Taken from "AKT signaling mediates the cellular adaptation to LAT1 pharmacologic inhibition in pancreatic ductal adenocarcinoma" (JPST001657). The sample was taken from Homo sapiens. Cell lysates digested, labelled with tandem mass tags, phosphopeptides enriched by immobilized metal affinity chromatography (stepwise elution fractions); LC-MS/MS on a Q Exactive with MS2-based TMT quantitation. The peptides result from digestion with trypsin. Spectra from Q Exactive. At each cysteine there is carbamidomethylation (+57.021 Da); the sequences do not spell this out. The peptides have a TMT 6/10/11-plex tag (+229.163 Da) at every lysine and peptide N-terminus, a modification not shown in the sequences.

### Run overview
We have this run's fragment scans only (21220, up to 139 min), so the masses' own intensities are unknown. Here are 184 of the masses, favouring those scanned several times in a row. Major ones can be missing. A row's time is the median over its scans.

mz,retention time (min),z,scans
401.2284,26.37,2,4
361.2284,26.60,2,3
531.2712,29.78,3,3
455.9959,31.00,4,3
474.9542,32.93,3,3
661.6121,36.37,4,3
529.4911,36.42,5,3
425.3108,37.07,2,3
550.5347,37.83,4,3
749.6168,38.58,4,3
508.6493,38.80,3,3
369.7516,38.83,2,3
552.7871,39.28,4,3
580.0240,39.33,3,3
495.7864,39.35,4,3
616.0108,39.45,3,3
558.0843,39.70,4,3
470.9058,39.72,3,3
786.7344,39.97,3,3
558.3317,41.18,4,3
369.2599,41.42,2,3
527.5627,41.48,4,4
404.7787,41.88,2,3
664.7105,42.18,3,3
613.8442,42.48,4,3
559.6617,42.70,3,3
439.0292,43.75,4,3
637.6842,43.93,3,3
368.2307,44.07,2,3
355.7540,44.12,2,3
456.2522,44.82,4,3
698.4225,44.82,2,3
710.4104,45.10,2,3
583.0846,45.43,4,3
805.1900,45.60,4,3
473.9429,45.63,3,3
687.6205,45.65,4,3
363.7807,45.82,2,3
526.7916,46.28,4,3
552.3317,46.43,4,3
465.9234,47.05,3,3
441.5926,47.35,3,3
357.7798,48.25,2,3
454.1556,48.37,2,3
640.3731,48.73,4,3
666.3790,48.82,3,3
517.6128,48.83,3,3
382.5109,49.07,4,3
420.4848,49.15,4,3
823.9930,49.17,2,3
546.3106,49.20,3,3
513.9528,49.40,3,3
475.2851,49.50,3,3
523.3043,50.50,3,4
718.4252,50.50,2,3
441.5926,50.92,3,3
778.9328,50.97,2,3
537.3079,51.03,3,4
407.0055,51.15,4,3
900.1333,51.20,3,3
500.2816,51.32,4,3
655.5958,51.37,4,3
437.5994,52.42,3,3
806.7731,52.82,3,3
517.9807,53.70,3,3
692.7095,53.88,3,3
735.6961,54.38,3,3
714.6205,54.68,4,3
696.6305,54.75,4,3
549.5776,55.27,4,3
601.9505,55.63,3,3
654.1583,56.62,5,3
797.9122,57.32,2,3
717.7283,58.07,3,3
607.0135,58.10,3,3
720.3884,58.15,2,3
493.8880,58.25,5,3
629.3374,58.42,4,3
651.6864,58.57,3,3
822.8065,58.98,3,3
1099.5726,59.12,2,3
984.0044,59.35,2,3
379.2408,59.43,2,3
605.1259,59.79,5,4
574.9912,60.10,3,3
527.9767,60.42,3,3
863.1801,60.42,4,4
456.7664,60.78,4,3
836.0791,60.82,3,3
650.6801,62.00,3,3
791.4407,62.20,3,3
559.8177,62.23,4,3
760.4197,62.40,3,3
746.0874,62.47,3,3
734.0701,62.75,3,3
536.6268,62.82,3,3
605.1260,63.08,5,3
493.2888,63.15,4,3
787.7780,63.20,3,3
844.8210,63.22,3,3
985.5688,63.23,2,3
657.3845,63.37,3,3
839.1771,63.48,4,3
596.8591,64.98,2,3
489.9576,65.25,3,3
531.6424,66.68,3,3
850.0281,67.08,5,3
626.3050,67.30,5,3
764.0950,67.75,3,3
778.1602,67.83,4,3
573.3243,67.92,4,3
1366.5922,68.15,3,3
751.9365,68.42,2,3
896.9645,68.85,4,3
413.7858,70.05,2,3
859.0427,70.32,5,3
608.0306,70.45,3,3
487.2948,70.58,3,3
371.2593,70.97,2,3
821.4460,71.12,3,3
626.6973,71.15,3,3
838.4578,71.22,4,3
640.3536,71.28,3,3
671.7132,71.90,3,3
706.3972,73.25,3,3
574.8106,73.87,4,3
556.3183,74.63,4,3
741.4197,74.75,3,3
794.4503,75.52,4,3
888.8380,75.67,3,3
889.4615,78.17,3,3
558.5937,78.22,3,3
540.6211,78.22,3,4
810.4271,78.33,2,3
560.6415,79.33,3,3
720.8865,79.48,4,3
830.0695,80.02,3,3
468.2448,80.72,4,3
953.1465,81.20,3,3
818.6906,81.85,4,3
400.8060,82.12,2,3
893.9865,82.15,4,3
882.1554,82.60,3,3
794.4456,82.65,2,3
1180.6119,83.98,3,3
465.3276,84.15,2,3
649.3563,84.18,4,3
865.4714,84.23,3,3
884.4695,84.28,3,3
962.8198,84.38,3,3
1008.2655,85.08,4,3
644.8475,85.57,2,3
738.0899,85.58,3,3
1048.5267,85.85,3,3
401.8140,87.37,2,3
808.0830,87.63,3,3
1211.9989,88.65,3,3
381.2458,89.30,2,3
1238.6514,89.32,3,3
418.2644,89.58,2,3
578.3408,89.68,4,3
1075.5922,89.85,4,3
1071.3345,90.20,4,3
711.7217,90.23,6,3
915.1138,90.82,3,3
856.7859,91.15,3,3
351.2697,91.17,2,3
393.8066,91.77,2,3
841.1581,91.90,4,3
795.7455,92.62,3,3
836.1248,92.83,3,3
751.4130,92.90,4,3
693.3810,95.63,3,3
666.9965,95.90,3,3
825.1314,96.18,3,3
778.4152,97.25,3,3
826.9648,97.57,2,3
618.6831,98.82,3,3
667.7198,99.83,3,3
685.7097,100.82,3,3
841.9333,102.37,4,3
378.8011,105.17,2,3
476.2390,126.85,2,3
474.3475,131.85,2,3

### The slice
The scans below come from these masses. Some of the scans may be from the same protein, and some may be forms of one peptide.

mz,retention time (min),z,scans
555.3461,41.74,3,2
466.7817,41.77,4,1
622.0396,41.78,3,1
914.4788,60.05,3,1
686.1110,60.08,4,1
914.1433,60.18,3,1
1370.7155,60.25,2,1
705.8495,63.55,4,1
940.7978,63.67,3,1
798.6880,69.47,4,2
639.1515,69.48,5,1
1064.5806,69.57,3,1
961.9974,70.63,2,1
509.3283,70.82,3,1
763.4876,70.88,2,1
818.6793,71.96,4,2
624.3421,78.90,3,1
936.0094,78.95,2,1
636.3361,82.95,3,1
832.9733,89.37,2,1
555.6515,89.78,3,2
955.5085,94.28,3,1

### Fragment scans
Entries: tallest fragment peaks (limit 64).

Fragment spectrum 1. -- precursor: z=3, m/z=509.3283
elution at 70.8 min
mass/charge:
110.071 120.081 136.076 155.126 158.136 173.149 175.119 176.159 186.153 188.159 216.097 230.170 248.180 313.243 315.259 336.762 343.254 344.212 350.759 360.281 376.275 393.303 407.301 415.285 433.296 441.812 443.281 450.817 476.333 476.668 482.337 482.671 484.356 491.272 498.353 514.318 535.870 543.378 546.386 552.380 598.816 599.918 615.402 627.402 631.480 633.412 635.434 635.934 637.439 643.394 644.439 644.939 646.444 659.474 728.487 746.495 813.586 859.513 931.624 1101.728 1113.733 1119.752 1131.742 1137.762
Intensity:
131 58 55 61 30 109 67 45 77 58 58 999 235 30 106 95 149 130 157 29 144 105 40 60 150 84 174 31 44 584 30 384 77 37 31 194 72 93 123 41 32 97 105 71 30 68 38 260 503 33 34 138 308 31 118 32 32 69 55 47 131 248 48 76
What each peak is: 230.17: whole tag; 315.26: a1; 343.25: b1; 350.76: b2++; 376.28: y1; 407.30: b3++; 415.29: y2-H2O; 433.30: y2; 441.81: b4-H3PO4++; 476.67: p-H3PO4+++; 498.35: b5-H3PO4++; 543.38: y6-H3PO4++; 615.40: y4-H3PO4; 728.49: y5-H3PO4
Leading candidate: LKIS(ph)LGK
Estimated probability: 95%

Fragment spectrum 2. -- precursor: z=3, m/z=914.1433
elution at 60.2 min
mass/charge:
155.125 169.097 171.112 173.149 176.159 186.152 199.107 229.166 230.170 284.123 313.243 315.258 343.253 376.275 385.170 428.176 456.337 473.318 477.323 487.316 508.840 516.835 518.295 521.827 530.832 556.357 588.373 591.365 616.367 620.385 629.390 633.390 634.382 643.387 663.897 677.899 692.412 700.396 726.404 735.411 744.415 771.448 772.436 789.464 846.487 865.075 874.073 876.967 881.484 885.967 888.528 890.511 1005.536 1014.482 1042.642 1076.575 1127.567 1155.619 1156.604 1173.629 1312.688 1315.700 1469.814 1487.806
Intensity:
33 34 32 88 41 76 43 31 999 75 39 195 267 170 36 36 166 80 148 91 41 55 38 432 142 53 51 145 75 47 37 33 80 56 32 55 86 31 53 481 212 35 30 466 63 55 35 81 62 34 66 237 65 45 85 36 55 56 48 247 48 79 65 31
What each peak is: 169.10: int PA; 171.11: int TP-CO; 199.11: int TP; 230.17: whole tag; 284.12: int DPA; 315.26: a1; 343.25: b1; 376.28: y1; 385.17: int PADT; 428.18: int PQSD; 456.34: b2; 477.32: y2; 487.32: b4++; 518.30: int CK; 521.83: b5-H3PO4++; 588.37: a3; 591.37: y3; 616.37: b3; 634.38: b7-H3PO4++; 677.90: b8-H3PO4++; 692.41: y4; 735.41: b9-H3PO4++; 771.45: y5-H2O; 772.44: y5-NH3; 789.46: y5; 876.97: b12-H3PO4++; 881.48: p-H3PO4+++; 890.51: y6; 1005.54: y7; 1042.64: b5-H3PO4; 1076.58: y8; 1155.62: y9-H2O; 1156.60: y9-NH3; 1173.63: y9; 1469.81: b9-H3PO4
Leading candidate: ILCKS(ph)PQSDPADTPTNTK
Estimated probability: 80%
Alternative assignments: ILCKSPQS(ph)DPADTPTNTK (15%)
The site of the modification is ambiguous.

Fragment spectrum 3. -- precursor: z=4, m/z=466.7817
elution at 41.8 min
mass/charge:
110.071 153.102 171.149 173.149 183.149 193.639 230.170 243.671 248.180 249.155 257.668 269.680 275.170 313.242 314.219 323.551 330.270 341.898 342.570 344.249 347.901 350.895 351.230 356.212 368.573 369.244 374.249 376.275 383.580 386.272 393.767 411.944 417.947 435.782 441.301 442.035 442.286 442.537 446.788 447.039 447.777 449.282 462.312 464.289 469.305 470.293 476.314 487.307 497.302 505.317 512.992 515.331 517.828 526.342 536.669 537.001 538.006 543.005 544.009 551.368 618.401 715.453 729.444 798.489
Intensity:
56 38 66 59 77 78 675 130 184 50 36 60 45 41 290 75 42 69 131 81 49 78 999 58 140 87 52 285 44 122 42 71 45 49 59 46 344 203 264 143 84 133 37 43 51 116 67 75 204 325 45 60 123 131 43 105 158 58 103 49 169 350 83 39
What each peak is: 193.64: b1++; 230.17: whole tag; 249.16: b2-NH3++; 257.67: b2++; 323.55: b4+++; 376.28: y1; 386.27: b1; 442.29: p-H3PO4++++; 442.54: p-H3PO4++++ 13C; 476.31: b4-NH3++; 487.31: y2-H2O; 497.30: b2-NH3; 505.32: y2; 526.34: b5-H3PO4++; 618.40: y3; 715.45: y4; 798.49: y5-H3PO4
Leading candidate: RQPKT(ph)PLEK
Estimated probability: 99%

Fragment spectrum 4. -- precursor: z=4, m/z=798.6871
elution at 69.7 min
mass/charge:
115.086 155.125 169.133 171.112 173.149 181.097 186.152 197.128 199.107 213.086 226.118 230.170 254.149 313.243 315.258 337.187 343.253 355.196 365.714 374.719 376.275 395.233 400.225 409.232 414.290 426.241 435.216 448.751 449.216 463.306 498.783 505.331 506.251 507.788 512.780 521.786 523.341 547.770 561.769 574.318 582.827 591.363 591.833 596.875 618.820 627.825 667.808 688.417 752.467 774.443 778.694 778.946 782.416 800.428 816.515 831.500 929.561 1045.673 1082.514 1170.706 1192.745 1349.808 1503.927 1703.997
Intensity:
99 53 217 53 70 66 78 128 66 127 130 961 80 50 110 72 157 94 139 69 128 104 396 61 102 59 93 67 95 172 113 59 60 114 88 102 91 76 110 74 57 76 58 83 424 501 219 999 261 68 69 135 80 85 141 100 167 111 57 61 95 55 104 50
What each peak is: 169.13: int PV-CO; 171.11: int TP-CO; 181.10: int TP-H2O; 197.13: int PV; 199.11: int TP; 213.09: int PD; 226.12: int PQ; 230.17: whole tag; 254.15: int PVG; 315.26: a1; 343.25: b1; 355.20: int PVGT; 365.71: b4++; 376.28: y1; 400.23: b5-H3PO4++; 414.29: b2; 448.75: b6-H3PO4++; 449.22: b5++; 463.31: y2; 505.33: int FK; 512.78: b7-H3PO4++; 523.34: y5++; 561.77: b7++; 574.32: b3; 591.36: y3; 596.88: y6++; 618.82: b9-H3PO4++; 667.81: b9++; 688.42: y4; 752.47: y9++; 816.52: int PTIFK; 831.50: y11++; 929.56: y13++; 1045.67: y5; 1192.75: y6; 1503.93: y9
Leading candidate: IACRS(ph)PQPDPVGTPTIFKPQSK
Estimated probability: 99%

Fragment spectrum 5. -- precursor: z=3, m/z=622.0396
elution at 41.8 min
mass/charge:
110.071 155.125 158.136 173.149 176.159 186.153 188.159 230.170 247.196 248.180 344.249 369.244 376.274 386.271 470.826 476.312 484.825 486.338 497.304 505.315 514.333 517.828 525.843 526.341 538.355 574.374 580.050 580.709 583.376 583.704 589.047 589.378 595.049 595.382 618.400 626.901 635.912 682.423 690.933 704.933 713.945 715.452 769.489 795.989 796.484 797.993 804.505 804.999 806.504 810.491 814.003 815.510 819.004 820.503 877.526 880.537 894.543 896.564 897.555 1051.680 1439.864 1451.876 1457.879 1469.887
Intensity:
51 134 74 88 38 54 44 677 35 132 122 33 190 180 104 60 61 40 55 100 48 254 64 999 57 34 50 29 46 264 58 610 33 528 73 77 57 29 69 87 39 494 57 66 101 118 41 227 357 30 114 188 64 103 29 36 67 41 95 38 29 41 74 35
Same neutral mass as scan 3, at another charge and at about the same time. Shared peaks include scan 3's b1, y1, y2, y3 and y4.
What each peak is: 230.17: whole tag; 376.27: y1; 386.27: b1; 476.31: b4-NH3++; 484.83: b4++; 486.34: a2; 497.30: b2-NH3; 505.32: y2; 514.33: b2; 526.34: b5-H3PO4++; 583.38: int QPK; 589.38: p-H3PO4+++; 618.40: y3; 626.90: y7-H3PO4++; 690.93: y8-H3PO4++; 715.45: y4; 1051.68: b5-H3PO4
Leading candidate: RQPKT(ph)PLEK
Estimated probability: 99%

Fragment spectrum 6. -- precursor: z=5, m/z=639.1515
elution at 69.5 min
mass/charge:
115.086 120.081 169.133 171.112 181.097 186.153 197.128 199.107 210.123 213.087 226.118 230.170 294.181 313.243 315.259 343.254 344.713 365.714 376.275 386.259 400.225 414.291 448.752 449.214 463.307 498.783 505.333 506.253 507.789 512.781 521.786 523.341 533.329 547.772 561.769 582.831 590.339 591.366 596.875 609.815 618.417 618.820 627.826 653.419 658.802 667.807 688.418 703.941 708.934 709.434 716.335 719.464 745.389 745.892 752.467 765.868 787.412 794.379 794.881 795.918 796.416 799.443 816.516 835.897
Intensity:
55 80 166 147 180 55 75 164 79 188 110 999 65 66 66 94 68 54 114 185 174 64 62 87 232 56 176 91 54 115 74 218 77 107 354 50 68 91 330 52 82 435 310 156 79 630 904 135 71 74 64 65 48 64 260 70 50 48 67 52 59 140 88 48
The same neutral mass as scan 4, at another charge and at about the same time. Shared peaks include that scan's b9++, y1, y2, y3, y4, y5++, y6++ and y9++.
What each peak is: 120.08: immonium F; 169.13: int PV-CO; 171.11: int TP-CO; 181.10: int TP-H2O; 197.13: int PV; 199.11: int TP; 213.09: int PD; 226.12: int PQ; 230.17: whole tag; 315.26: a1; 343.25: b1; 344.71: y4++; 365.71: b4++; 376.28: y1; 400.23: b5-H3PO4++; 414.29: b2; 448.75: b6-H3PO4++; 449.21: b5++; 463.31: y2; 505.33: int FK; 512.78: b7-H3PO4++; 523.34: y5++; 561.77: b7++; 591.37: y3; 596.88: y6++; 618.42: int IFK; 618.82: b9-H3PO4++; 653.42: y7++; 658.80: b9-H2O++; 667.81: b9++; 688.42: y4; 703.94: y8++; 716.34: b10++; 719.46: int TIFK; 745.39: b12-H3PO4++; 745.89: b12-H3PO4++ 13C; 752.47: y9++; 765.87: b11++; 794.38: b12++; 794.88: b12++ 13C; 795.92: b13-H3PO4++; 796.42: b13-H3PO4++ 13C; 799.44: b5-H3PO4; 816.52: int PTIFK; 835.90: b13-H2O++
Leading candidate: IACRS(ph)PQPDPVGTPTIFKPQSK
Estimated probability: 99%

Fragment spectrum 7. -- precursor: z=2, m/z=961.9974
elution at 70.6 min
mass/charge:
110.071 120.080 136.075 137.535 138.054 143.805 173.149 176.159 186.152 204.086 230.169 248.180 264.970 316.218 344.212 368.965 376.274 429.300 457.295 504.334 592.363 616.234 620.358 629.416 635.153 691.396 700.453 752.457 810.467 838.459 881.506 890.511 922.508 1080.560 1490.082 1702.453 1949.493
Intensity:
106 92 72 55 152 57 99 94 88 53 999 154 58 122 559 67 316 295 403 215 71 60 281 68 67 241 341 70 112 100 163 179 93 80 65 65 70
What each peak is: 120.08: immonium F; 136.08: immonium Y; 230.17: whole tag; 316.22: a1; 344.21: b1; 376.27: y1; 429.30: a2; 457.30: b2; 504.33: y2; 592.36: a3; 620.36: b3; 691.40: b4; 700.45: y4; 810.47: a5; 838.46: b5
Leading candidate: NIYAFM(ox)GT(ph)PVQK
Estimated probability: 99%

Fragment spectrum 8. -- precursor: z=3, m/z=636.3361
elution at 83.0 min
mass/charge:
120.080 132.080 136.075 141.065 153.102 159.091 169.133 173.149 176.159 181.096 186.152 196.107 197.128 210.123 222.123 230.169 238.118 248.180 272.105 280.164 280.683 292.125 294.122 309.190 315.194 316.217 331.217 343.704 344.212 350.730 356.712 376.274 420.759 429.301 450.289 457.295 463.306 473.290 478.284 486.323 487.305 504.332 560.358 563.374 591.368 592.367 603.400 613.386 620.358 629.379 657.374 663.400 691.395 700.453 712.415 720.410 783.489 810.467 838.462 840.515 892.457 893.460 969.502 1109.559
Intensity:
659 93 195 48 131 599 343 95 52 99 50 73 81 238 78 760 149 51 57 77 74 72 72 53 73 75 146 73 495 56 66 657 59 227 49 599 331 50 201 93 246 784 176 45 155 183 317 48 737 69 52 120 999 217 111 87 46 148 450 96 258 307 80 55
Against scan 7, this peptide measures about 15.99 Da lighter. Shared peaks include scan 7's b1, b2, b3, b4, b5, y1, y2 and y4.
What each peak is: 120.08: immonium F; 136.08: immonium Y; 169.13: int PV-CO; 197.13: int PV; 230.17: whole tag; 316.22: a1; 344.21: b1; 350.73: y4++; 376.27: y1; 420.76: y6-H3PO4++; 429.30: a2; 457.30: b2; 486.32: y2-H2O; 487.31: y2-NH3; 504.33: y2; 592.37: a3; 603.40: y3; 620.36: b3; 663.40: a4; 691.40: b4; 700.45: y4; 783.49: y5-H3PO4; 810.47: a5; 838.46: b5; 840.52: y6-H3PO4; 969.50: b6; 1109.56: b8-H3PO4
Leading candidate: NIYAFMGT(ph)PVQK
Estimated probability: 99%

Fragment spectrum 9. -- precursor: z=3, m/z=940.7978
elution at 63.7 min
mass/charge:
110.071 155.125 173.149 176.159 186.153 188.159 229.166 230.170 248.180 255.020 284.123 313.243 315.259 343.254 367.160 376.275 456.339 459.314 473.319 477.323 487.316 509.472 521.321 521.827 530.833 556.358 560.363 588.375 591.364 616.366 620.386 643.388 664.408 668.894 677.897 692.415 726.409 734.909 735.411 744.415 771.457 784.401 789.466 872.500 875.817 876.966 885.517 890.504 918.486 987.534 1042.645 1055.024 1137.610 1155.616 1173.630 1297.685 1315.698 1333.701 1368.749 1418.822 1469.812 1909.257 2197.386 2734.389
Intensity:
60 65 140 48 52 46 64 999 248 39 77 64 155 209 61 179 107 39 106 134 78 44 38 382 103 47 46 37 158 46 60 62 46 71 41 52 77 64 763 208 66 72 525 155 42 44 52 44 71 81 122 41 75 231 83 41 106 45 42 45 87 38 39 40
What each peak is: 230.17: whole tag; 284.12: int DPA; 315.26: a1; 343.25: b1; 376.28: y1; 456.34: b2; 459.31: y2-H2O; 477.32: y2; 487.32: b4++; 521.83: b5-H3PO4++; 588.38: a3; 591.36: y3; 616.37: b3; 677.90: b8-H3PO4++; 692.42: y4; 735.41: b9-H3PO4++; 771.46: y5-H2O; 784.40: b9++; 789.47: y5; 872.50: y6-H3PO4; 876.97: b12-H3PO4++; 987.53: y7-H3PO4; 1042.65: b5-H3PO4; 1155.62: y9-H3PO4; 1469.81: b9-H3PO4
Leading candidate: ILCKS(ph)PQSDPADT(ph)PTNTK
Estimated probability: 60%
Alternative assignments: ILCKSPQS(ph)DPADT(ph)PTNTK (35%)
The site of the modification is ambiguous.

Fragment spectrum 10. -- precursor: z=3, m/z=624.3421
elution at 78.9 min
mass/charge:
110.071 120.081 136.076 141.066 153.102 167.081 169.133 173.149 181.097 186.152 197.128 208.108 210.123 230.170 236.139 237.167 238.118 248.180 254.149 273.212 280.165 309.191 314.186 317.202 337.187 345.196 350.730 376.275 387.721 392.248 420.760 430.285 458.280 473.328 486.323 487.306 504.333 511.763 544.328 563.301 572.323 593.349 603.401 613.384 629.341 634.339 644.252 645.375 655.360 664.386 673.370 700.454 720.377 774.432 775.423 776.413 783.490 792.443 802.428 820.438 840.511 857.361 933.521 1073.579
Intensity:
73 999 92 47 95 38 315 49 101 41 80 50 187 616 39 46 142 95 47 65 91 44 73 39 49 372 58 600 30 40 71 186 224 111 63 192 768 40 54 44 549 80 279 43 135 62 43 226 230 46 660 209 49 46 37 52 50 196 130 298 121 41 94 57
What each peak is: 120.08: immonium F; 169.13: int PV-CO; 197.13: int PV; 230.17: whole tag; 317.20: a1; 345.20: b1; 350.73: y4++; 376.28: y1; 392.25: y5-H3PO4++; 420.76: y6-H3PO4++; 430.29: a2; 458.28: b2; 486.32: y2-H2O; 487.31: y2-NH3; 504.33: y2; 544.33: a3; 572.32: b3; 603.40: y3; 645.38: a4; 655.36: b4-H2O; 673.37: b4; 700.45: y4; 783.49: y5-H3PO4; 792.44: a5; 802.43: b5-H2O; 820.44: b5; 840.51: y6-H3PO4; 933.52: b6; 1073.58: b8-H3PO4
Leading candidate: DINTFLGT(ph)PVQK
Estimated probability: 99%

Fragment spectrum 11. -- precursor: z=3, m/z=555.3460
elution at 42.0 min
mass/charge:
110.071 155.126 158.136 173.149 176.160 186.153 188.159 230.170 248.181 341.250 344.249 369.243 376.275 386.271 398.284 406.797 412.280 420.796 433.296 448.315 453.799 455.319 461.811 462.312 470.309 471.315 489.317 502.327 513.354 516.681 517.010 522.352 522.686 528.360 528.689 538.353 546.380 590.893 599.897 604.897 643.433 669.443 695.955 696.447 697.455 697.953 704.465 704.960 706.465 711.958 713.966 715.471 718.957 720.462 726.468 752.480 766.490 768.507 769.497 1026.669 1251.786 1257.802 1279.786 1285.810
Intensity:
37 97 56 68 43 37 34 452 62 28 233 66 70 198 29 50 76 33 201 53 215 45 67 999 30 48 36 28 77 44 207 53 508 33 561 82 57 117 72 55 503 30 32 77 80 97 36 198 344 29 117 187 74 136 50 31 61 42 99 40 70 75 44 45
What each peak is: 230.17: whole tag; 376.28: y1; 386.27: b1; 412.28: b3-NH3++; 420.80: b3++; 433.30: y2; 462.31: b4-H3PO4++; 522.69: p-H3PO4+++; 546.38: y3; 590.89: y7-H3PO4++; 643.43: y4; 726.47: y5-H3PO4
Leading candidate: RPKT(ph)PLGK
Estimated probability: 99%

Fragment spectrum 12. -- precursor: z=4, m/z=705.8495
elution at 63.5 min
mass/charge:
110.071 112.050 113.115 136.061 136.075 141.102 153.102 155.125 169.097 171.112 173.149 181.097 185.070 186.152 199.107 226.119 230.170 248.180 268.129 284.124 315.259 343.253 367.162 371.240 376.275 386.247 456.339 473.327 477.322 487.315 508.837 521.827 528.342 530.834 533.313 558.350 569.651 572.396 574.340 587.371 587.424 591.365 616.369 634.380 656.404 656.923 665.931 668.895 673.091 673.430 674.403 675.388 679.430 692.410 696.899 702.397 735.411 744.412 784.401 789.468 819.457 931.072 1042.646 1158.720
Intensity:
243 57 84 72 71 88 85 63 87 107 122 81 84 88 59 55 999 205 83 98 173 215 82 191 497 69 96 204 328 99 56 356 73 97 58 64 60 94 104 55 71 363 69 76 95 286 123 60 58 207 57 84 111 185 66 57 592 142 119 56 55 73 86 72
What each peak is: 141.10: int PA-CO; 169.10: int PA; 171.11: int PT-CO; 181.10: int PT-H2O; 199.11: int PT; 226.12: int PQ; 230.17: whole tag; 284.12: int DPA; 315.26: a1; 343.25: b1; 376.28: y1; 456.34: b2; 477.32: y2; 487.32: b4++; 521.83: b5-H3PO4++; 574.34: y3-NH3; 591.37: y3; 616.37: b3; 634.38: b7-H3PO4++; 674.40: y4-H2O; 675.39: y4-NH3; 692.41: y4; 735.41: b9-H3PO4++; 784.40: b9++; 789.47: y5; 819.46: b11-H3PO4++; 1042.65: b5-H3PO4
Leading candidate: ILCKS(ph)PQSDPADT(ph)PTNTK
Estimated probability: 98%

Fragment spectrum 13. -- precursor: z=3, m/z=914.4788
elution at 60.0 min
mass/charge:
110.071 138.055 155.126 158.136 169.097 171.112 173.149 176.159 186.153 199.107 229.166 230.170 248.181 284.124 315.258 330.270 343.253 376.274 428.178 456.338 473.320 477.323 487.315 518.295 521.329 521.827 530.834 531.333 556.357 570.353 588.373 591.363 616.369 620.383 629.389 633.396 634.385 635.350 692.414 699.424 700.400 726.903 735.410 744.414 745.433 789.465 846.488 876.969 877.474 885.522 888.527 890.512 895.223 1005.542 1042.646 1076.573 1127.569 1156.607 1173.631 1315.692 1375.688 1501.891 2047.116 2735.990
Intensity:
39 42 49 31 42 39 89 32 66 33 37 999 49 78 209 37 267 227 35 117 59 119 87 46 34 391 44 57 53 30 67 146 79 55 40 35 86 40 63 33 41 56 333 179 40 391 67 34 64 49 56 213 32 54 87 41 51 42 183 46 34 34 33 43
What each peak is: 169.10: int PA; 171.11: int TP-CO; 199.11: int TP; 230.17: whole tag; 284.12: int DPA; 315.26: a1; 343.25: b1; 376.27: y1; 428.18: int PQSD; 456.34: b2; 477.32: y2; 487.32: b4++; 518.30: int CK; 521.83: b5-H3PO4++; 570.35: b6-H3PO4++; 588.37: a3; 591.36: y3; 616.37: b3; 634.39: b7-H3PO4++; 692.41: y4; 735.41: b9-H3PO4++; 789.47: y5; 876.97: b12-H3PO4++; 877.47: b12-H3PO4++ 13C; 890.51: y6; 1005.54: y7; 1042.65: b5-H3PO4; 1076.57: y8; 1156.61: y9-NH3; 1173.63: y9; 1375.69: y11
Leading candidate: ILCKS(ph)PQSDPADTPTNTK via the M+1 peak
Estimated probability: 99%

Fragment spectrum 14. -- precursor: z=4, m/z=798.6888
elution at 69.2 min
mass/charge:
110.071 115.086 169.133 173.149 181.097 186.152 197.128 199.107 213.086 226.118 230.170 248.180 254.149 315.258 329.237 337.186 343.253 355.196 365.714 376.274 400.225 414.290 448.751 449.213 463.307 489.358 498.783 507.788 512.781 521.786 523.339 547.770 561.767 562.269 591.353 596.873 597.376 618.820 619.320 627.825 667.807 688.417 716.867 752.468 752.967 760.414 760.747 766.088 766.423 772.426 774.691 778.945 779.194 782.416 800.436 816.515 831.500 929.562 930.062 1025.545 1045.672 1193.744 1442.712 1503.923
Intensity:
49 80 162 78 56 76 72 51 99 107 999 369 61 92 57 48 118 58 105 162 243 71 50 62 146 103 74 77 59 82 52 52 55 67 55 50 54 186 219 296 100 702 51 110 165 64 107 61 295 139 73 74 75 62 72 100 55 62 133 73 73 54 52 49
Same neutral mass as scan 6, at another charge and at about the same time. The peaks in common include that scan's b7++, b9++, y1, y2, y4, y5++, y6++ and y9++.
What each peak is: 230.17: whole tag; 254.15: int PVG; 315.26: a1; 343.25: b1; 355.20: int PVGT; 365.71: b4++; 376.27: y1; 400.23: b5-H3PO4++; 414.29: b2; 448.75: b6-H3PO4++; 449.21: b5++; 463.31: y2; 512.78: b7-H3PO4++; 523.34: y5++; 561.77: b7++; 562.27: b7++ 13C; 596.87: y6++; 597.38: y6++ 13C; 618.82: b9-H3PO4++; 619.32: b9-H3PO4++ 13C; 667.81: b9++; 688.42: y4; 752.47: y9++; 752.97: y9++ 13C; 816.52: int PTIFK; 831.50: y11++; 929.56: y13++; 930.06: y13++ 13C; 1045.67: y5; 1503.92: y9
Leading candidate: IACRS(ph)PQPDPVGTPTIFKPQSK
Estimated probability: 99%

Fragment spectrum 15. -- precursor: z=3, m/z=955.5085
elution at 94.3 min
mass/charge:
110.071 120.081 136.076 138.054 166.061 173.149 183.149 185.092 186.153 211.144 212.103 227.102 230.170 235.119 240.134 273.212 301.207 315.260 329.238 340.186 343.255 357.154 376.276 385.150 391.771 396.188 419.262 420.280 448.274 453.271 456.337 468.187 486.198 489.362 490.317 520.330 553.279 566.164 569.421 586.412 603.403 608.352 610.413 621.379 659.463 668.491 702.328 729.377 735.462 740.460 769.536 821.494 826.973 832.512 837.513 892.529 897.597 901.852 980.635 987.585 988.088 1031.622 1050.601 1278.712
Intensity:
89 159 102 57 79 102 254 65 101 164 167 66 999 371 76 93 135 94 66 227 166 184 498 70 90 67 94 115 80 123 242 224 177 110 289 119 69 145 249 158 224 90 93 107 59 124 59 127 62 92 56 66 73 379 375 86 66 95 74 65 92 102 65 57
What each peak is: 120.08: immonium F; 230.17: whole tag; 273.21: a1; 301.21: b1; 376.28: y1; 420.28: a2; 448.27: b2; 520.33: y3; 621.38: y4; 821.49: y6; 892.53: y7; 987.59: y15++; 988.09: y15++ 13C; 1050.60: y9; 1278.71: y11
Leading candidate: AFM(ox)ES(ph)PKQILDSAASLTGSK
Estimated probability: 99%

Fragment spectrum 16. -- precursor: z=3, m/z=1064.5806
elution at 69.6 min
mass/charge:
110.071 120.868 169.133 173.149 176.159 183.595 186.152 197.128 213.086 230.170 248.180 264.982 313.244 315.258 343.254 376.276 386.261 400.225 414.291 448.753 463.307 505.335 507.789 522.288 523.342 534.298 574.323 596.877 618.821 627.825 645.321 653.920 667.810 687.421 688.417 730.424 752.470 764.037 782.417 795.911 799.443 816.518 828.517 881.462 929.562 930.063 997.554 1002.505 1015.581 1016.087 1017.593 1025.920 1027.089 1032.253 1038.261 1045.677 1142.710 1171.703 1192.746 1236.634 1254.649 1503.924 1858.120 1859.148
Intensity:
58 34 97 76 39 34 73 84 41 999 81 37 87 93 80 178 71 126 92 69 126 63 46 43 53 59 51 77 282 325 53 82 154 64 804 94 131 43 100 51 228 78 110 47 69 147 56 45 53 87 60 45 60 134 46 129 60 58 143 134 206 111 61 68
The same neutral mass as scan 4, in a different charge state and at about the same time. The peaks in common include scan 4's y4, y5, y5++, y6, y6++, y9, y9++ and y13++.
What each peak is: 169.13: int PV-CO; 197.13: int PV; 213.09: int PD; 230.17: whole tag; 315.26: a1; 343.25: b1; 376.28: y1; 400.23: b5-H3PO4++; 414.29: b2; 448.75: b6-H3PO4++; 463.31: y2; 505.34: int FK; 523.34: y5++; 574.32: b3; 596.88: y6++; 618.82: b9-H3PO4++; 667.81: b9++; 688.42: y4; 730.42: b4; 752.47: y9++; 795.91: b13-H3PO4++; 799.44: b5-H3PO4; 816.52: int PTIFK; 929.56: y13++; 930.06: y13++ 13C; 1027.09: y15-NH3++; 1045.68: y5; 1192.75: y6; 1236.63: b9-H3PO4; 1503.92: y9; 1858.12: y13
Leading candidate: IACRS(ph)PQPDPVGTPTIFKPQSK
Estimated probability: 99%

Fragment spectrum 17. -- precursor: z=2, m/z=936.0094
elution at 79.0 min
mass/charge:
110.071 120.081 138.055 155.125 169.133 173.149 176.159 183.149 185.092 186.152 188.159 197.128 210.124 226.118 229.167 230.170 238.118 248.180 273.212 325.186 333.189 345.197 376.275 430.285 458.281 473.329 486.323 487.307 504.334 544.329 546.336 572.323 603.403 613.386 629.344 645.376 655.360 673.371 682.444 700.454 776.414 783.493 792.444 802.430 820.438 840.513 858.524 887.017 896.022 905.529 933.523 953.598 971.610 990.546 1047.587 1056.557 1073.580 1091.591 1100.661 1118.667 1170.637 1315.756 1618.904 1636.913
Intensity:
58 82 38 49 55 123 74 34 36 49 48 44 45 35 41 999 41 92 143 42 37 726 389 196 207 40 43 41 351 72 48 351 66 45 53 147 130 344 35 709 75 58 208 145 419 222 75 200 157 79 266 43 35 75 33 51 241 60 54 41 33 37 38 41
The same neutral mass as scan 10, at another charge and at about the same time. Shared peaks include that scan's b3, b4, b5, b6, y1, y2, y3 and y4.
What each peak is: 120.08: immonium F; 169.13: int PV-CO; 197.13: int PV; 230.17: whole tag; 325.19: int PVQ; 345.20: b1; 376.28: y1; 430.29: a2; 458.28: b2; 486.32: y2-H2O; 487.31: y2-NH3; 504.33: y2; 544.33: a3; 572.32: b3; 603.40: y3; 645.38: a4; 655.36: b4-H2O; 673.37: b4; 682.44: y4-H2O; 700.45: y4; 783.49: y5-H3PO4; 792.44: a5; 802.43: b5-H2O; 820.44: b5; 840.51: y6-H3PO4; 887.02: p-H3PO4++; 905.53: a6; 933.52: b6; 953.60: y7-H3PO4; 990.55: b7; 1073.58: b8-H3PO4; 1100.66: y8-H3PO4; 1170.64: b9-H3PO4; 1315.76: y10-H3PO4
Leading candidate: DINTFLGT(ph)PVQK
Estimated probability: 99%

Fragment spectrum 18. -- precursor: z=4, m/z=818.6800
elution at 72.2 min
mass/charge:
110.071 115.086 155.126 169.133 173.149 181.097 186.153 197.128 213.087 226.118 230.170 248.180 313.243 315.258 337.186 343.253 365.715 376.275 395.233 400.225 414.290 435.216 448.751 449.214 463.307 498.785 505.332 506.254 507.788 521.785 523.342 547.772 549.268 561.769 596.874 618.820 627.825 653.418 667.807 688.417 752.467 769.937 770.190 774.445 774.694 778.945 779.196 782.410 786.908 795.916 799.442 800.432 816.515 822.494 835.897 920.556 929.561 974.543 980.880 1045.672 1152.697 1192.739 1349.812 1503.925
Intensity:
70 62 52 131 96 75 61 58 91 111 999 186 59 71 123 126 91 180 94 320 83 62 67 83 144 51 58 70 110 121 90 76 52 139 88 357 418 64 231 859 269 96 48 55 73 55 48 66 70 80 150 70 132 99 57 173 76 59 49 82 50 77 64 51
Relative to scan 14, the neutral mass is about 79.96 Da heavier. Shared peaks include scan 14's y1, y2, y4, y5, y5++, y6++, y9 and y9++.
What each peak is: 169.13: int PV-CO; 197.13: int PV; 213.09: int PD; 226.12: int PQ; 230.17: whole tag; 315.26: a1; 343.25: b1; 365.72: b4++; 376.28: y1; 400.23: b5-H3PO4++; 414.29: b2; 448.75: b6-H3PO4++; 449.21: b5++; 463.31: y2; 505.33: int FK; 523.34: y5++; 561.77: b7++; 596.87: y6++; 618.82: b9-H3PO4++; 653.42: y7++; 667.81: b9++; 688.42: y4; 752.47: y9++; 799.44: b5-H3PO4; 816.52: int PTIFK; 822.49: y11-H3PO4++; 835.90: b13-H3PO4++; 920.56: y13-H3PO4++; 1045.67: y5; 1192.74: y6; 1503.93: y9
Leading candidate: IACRS(ph)PQPDPVGT(ph)PTIFKPQSK
Estimated probability: 99%

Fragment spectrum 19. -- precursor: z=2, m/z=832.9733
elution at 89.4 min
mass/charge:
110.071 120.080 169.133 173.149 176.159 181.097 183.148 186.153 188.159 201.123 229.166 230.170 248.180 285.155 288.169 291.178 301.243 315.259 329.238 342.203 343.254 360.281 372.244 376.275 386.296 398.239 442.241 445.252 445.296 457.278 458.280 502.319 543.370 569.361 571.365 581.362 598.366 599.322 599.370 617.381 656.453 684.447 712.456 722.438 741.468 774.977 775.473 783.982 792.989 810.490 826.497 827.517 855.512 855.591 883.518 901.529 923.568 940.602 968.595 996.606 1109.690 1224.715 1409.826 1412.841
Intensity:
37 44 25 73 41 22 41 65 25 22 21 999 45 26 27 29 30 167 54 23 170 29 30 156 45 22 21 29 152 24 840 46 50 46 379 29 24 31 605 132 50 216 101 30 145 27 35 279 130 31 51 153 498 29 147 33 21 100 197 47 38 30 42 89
What each peak is: 230.17: whole tag; 285.16: int LGN; 315.26: a1; 342.20: int DLL; 343.25: b1; 376.28: y1; 398.24: int LLGN; 445.30: y2-H3PO4; 458.28: b2; 502.32: y3-H3PO4; 543.37: a3; 571.37: b3; 599.37: y4-H3PO4; 656.45: a4; 684.45: b4; 712.46: y5-H3PO4; 741.47: b5; 783.98: p-H3PO4++; 826.50: y6-H3PO4; 827.52: a6; 855.51: b6; 883.52: y7-H3PO4; 940.60: a7; 968.60: b7; 996.61: y8-H3PO4; 1109.69: y9-H3PO4; 1224.72: y10-H3PO4
Leading candidate: LDLLGNLPGS(ph)K
Estimated probability: 99%

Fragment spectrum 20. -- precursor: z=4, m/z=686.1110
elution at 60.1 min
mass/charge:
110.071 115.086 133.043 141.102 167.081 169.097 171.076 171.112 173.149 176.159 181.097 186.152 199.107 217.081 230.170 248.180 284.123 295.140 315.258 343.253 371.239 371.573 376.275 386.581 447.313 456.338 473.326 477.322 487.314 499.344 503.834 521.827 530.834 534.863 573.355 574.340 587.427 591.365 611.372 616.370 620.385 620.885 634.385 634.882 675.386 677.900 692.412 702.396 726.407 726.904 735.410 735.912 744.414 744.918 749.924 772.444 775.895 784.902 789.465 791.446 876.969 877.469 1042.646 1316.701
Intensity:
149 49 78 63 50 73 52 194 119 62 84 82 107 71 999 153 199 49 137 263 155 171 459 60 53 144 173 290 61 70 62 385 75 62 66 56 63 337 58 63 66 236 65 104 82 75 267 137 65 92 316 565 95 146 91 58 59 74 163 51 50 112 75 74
What each peak is: 133.04: immonium C(cam); 230.17: whole tag; 284.12: int DPA; 315.26: a1; 343.25: b1; 376.28: y1; 456.34: b2; 477.32: y2; 487.31: b4++; 521.83: b5-H3PO4++; 573.36: y3-H2O; 574.34: y3-NH3; 591.37: y3; 616.37: b3; 634.39: b7-H3PO4++; 634.88: b7-H3PO4++ 13C; 675.39: y4-NH3; 677.90: b8-H3PO4++; 692.41: y4; 735.41: b9-H3PO4++; 735.91: b9-H3PO4++ 13C; 772.44: y5-NH3; 789.47: y5; 876.97: b12-H3PO4++; 877.47: b12-H3PO4++ 13C; 1042.65: b5-H3PO4
Leading candidate: ILCKS(ph)PQSDPADTPTNTK via the M+1 peak
Estimated probability: 98%

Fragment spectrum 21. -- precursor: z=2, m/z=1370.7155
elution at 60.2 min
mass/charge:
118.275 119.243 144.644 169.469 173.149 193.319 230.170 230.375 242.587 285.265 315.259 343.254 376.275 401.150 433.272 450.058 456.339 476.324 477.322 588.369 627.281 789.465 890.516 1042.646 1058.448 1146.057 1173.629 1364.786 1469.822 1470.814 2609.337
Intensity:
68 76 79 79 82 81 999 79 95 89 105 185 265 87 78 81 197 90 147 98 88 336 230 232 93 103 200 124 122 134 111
Relative to scan 12, this peptide measures about 79.95 Da lighter. Shared peaks include scan 12's b1, b2, y1, y2 and y5.
What each peak is: 230.17: whole tag; 315.26: a1; 343.25: b1; 376.28: y1; 456.34: b2; 477.32: y2; 588.37: a3; 789.47: y5; 890.52: y6; 1042.65: b5-H3PO4; 1173.63: y9; 1469.82: b9-H3PO4; 1470.81: b9-H3PO4 13C
Leading candidate: ILCKS(ph)PQSDPADTPTNTK
Estimated probability: 75%
Alternative assignments: ILCKSPQS(ph)DPADTPTNTK (15%)
The site of the modification is ambiguous.

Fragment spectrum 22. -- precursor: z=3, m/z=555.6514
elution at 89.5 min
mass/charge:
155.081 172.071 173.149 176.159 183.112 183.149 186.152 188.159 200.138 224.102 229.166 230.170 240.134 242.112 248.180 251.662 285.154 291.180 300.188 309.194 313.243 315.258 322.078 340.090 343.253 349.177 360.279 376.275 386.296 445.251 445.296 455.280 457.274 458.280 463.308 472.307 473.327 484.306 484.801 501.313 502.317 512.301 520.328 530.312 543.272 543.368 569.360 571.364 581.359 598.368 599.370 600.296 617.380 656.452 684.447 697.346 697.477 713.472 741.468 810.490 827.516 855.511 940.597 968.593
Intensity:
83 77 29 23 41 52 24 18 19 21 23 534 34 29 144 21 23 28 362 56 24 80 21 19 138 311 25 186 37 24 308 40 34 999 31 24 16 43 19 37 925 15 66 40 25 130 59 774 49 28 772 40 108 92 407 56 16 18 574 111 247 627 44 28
Same neutral mass as scan 19, in a different charge state and at about the same time. The peaks in common include scan 19's b1, b2, b3, b4, b5, b6, b7 and y1.
What each peak is: 155.08: int PG; 172.07: int GN; 230.17: whole tag; 251.66: y3-H3PO4++; 285.15: int LGN; 300.19: y4-H3PO4++; 315.26: a1; 322.08: int PGS(ph); 343.25: b1; 349.18: y4++; 376.28: y1; 445.30: y2-H3PO4; 458.28: b2; 502.32: y3-H3PO4; 543.27: y2; 543.37: a3; 571.36: b3; 599.37: y4-H3PO4; 600.30: y3; 656.45: a4; 684.45: b4; 697.35: y4; 713.47: a5; 741.47: b5; 827.52: a6; 855.51: b6; 940.60: a7; 968.59: b7
Leading candidate: LDLLGNLPGS(ph)K
Estimated probability: 99%

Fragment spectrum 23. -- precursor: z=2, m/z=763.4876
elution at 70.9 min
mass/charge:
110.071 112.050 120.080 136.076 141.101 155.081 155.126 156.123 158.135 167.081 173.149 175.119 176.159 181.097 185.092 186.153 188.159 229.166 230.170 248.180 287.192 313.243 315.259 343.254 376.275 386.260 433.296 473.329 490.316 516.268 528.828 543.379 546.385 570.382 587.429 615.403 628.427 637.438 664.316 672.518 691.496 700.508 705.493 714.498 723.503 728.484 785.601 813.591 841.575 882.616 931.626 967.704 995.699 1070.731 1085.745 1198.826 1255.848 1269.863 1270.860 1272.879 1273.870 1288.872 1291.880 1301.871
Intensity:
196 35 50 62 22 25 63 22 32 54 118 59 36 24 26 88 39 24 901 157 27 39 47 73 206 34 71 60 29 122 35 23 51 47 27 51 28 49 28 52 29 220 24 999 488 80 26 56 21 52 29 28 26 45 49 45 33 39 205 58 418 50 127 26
Same neutral mass as scan 1, at another charge and at about the same time. The peaks in common include that scan's b1, y1 and y2.
What each peak is: 230.17: whole tag; 315.26: a1; 343.25: b1; 376.28: y1; 433.30: y2; 543.38: y6-H3PO4++; 546.39: y3; 615.40: y4-H3PO4; 672.52: a2; 700.51: b2; 714.50: p-H3PO4++; 728.48: y5-H3PO4; 785.60: a3; 813.59: b3; 882.62: b4-H3PO4; 995.70: b5-H3PO4; 1085.75: y6-H3PO4
Leading candidate: LKIS(ph)LGK
Estimated probability: 95%

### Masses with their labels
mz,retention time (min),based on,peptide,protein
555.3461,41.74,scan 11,RPKT(ph)PLGK,MKI67
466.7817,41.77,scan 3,RQPKT(ph)PLEK,MKI67
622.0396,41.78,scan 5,RQPKT(ph)PLEK,MKI67
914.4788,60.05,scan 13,ILCKS(ph)PQSDPADTPTNTK via the M+1 peak,MKI67
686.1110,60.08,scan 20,ILCKS(ph)PQSDPADTPTNTK via the M+1 peak,MKI67
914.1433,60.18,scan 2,ILCKS(ph)PQSDPADTPTNTK (site uncertain),MKI67
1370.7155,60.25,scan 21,ILCKS(ph)PQSDPADTPTNTK (site uncertain),MKI67
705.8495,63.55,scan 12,ILCKS(ph)PQSDPADT(ph)PTNTK,MKI67
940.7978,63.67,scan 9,ILCKS(ph)PQSDPADT(ph)PTNTK (site uncertain),MKI67
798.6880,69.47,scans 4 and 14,IACRS(ph)PQPDPVGTPTIFKPQSK,MKI67
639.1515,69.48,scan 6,IACRS(ph)PQPDPVGTPTIFKPQSK,MKI67
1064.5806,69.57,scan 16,IACRS(ph)PQPDPVGTPTIFKPQSK,MKI67
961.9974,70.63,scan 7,NIYAFM(ox)GT(ph)PVQK,MKI67
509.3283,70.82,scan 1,LKIS(ph)LGK,MKI67 (or a close relative)
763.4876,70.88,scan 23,LKIS(ph)LGK,MKI67 (or a close relative)
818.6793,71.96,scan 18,IACRS(ph)PQPDPVGT(ph)PTIFKPQSK,MKI67
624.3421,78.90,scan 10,DINTFLGT(ph)PVQK,MKI67
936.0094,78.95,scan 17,DINTFLGT(ph)PVQK,MKI67
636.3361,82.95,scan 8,NIYAFMGT(ph)PVQK,MKI67
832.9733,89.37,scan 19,LDLLGNLPGS(ph)K,MKI67
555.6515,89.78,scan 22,LDLLGNLPGS(ph)K,MKI67
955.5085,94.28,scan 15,AFM(ox)ES(ph)PKQILDSAASLTGSK,MKI67

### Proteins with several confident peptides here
- Scans 1, 2, 3, 4, 5, 6, 7, 8, 9, 10, 11, 12, 13, 14, 15, 16, 17, 18, 19, 20, 21, 22 and 23: 9 peptides of Proliferation marker protein Ki-67 (MKI67, P46013). These scans cover residues 1389-1397, 1550-1561, 1675-1694, 1794-1805, 1857-1874, 1928-1938, 1999-2005, 2120-2127 and 2219-2240 of its 3256 residues. 1 of the peptides could also come from a close relative.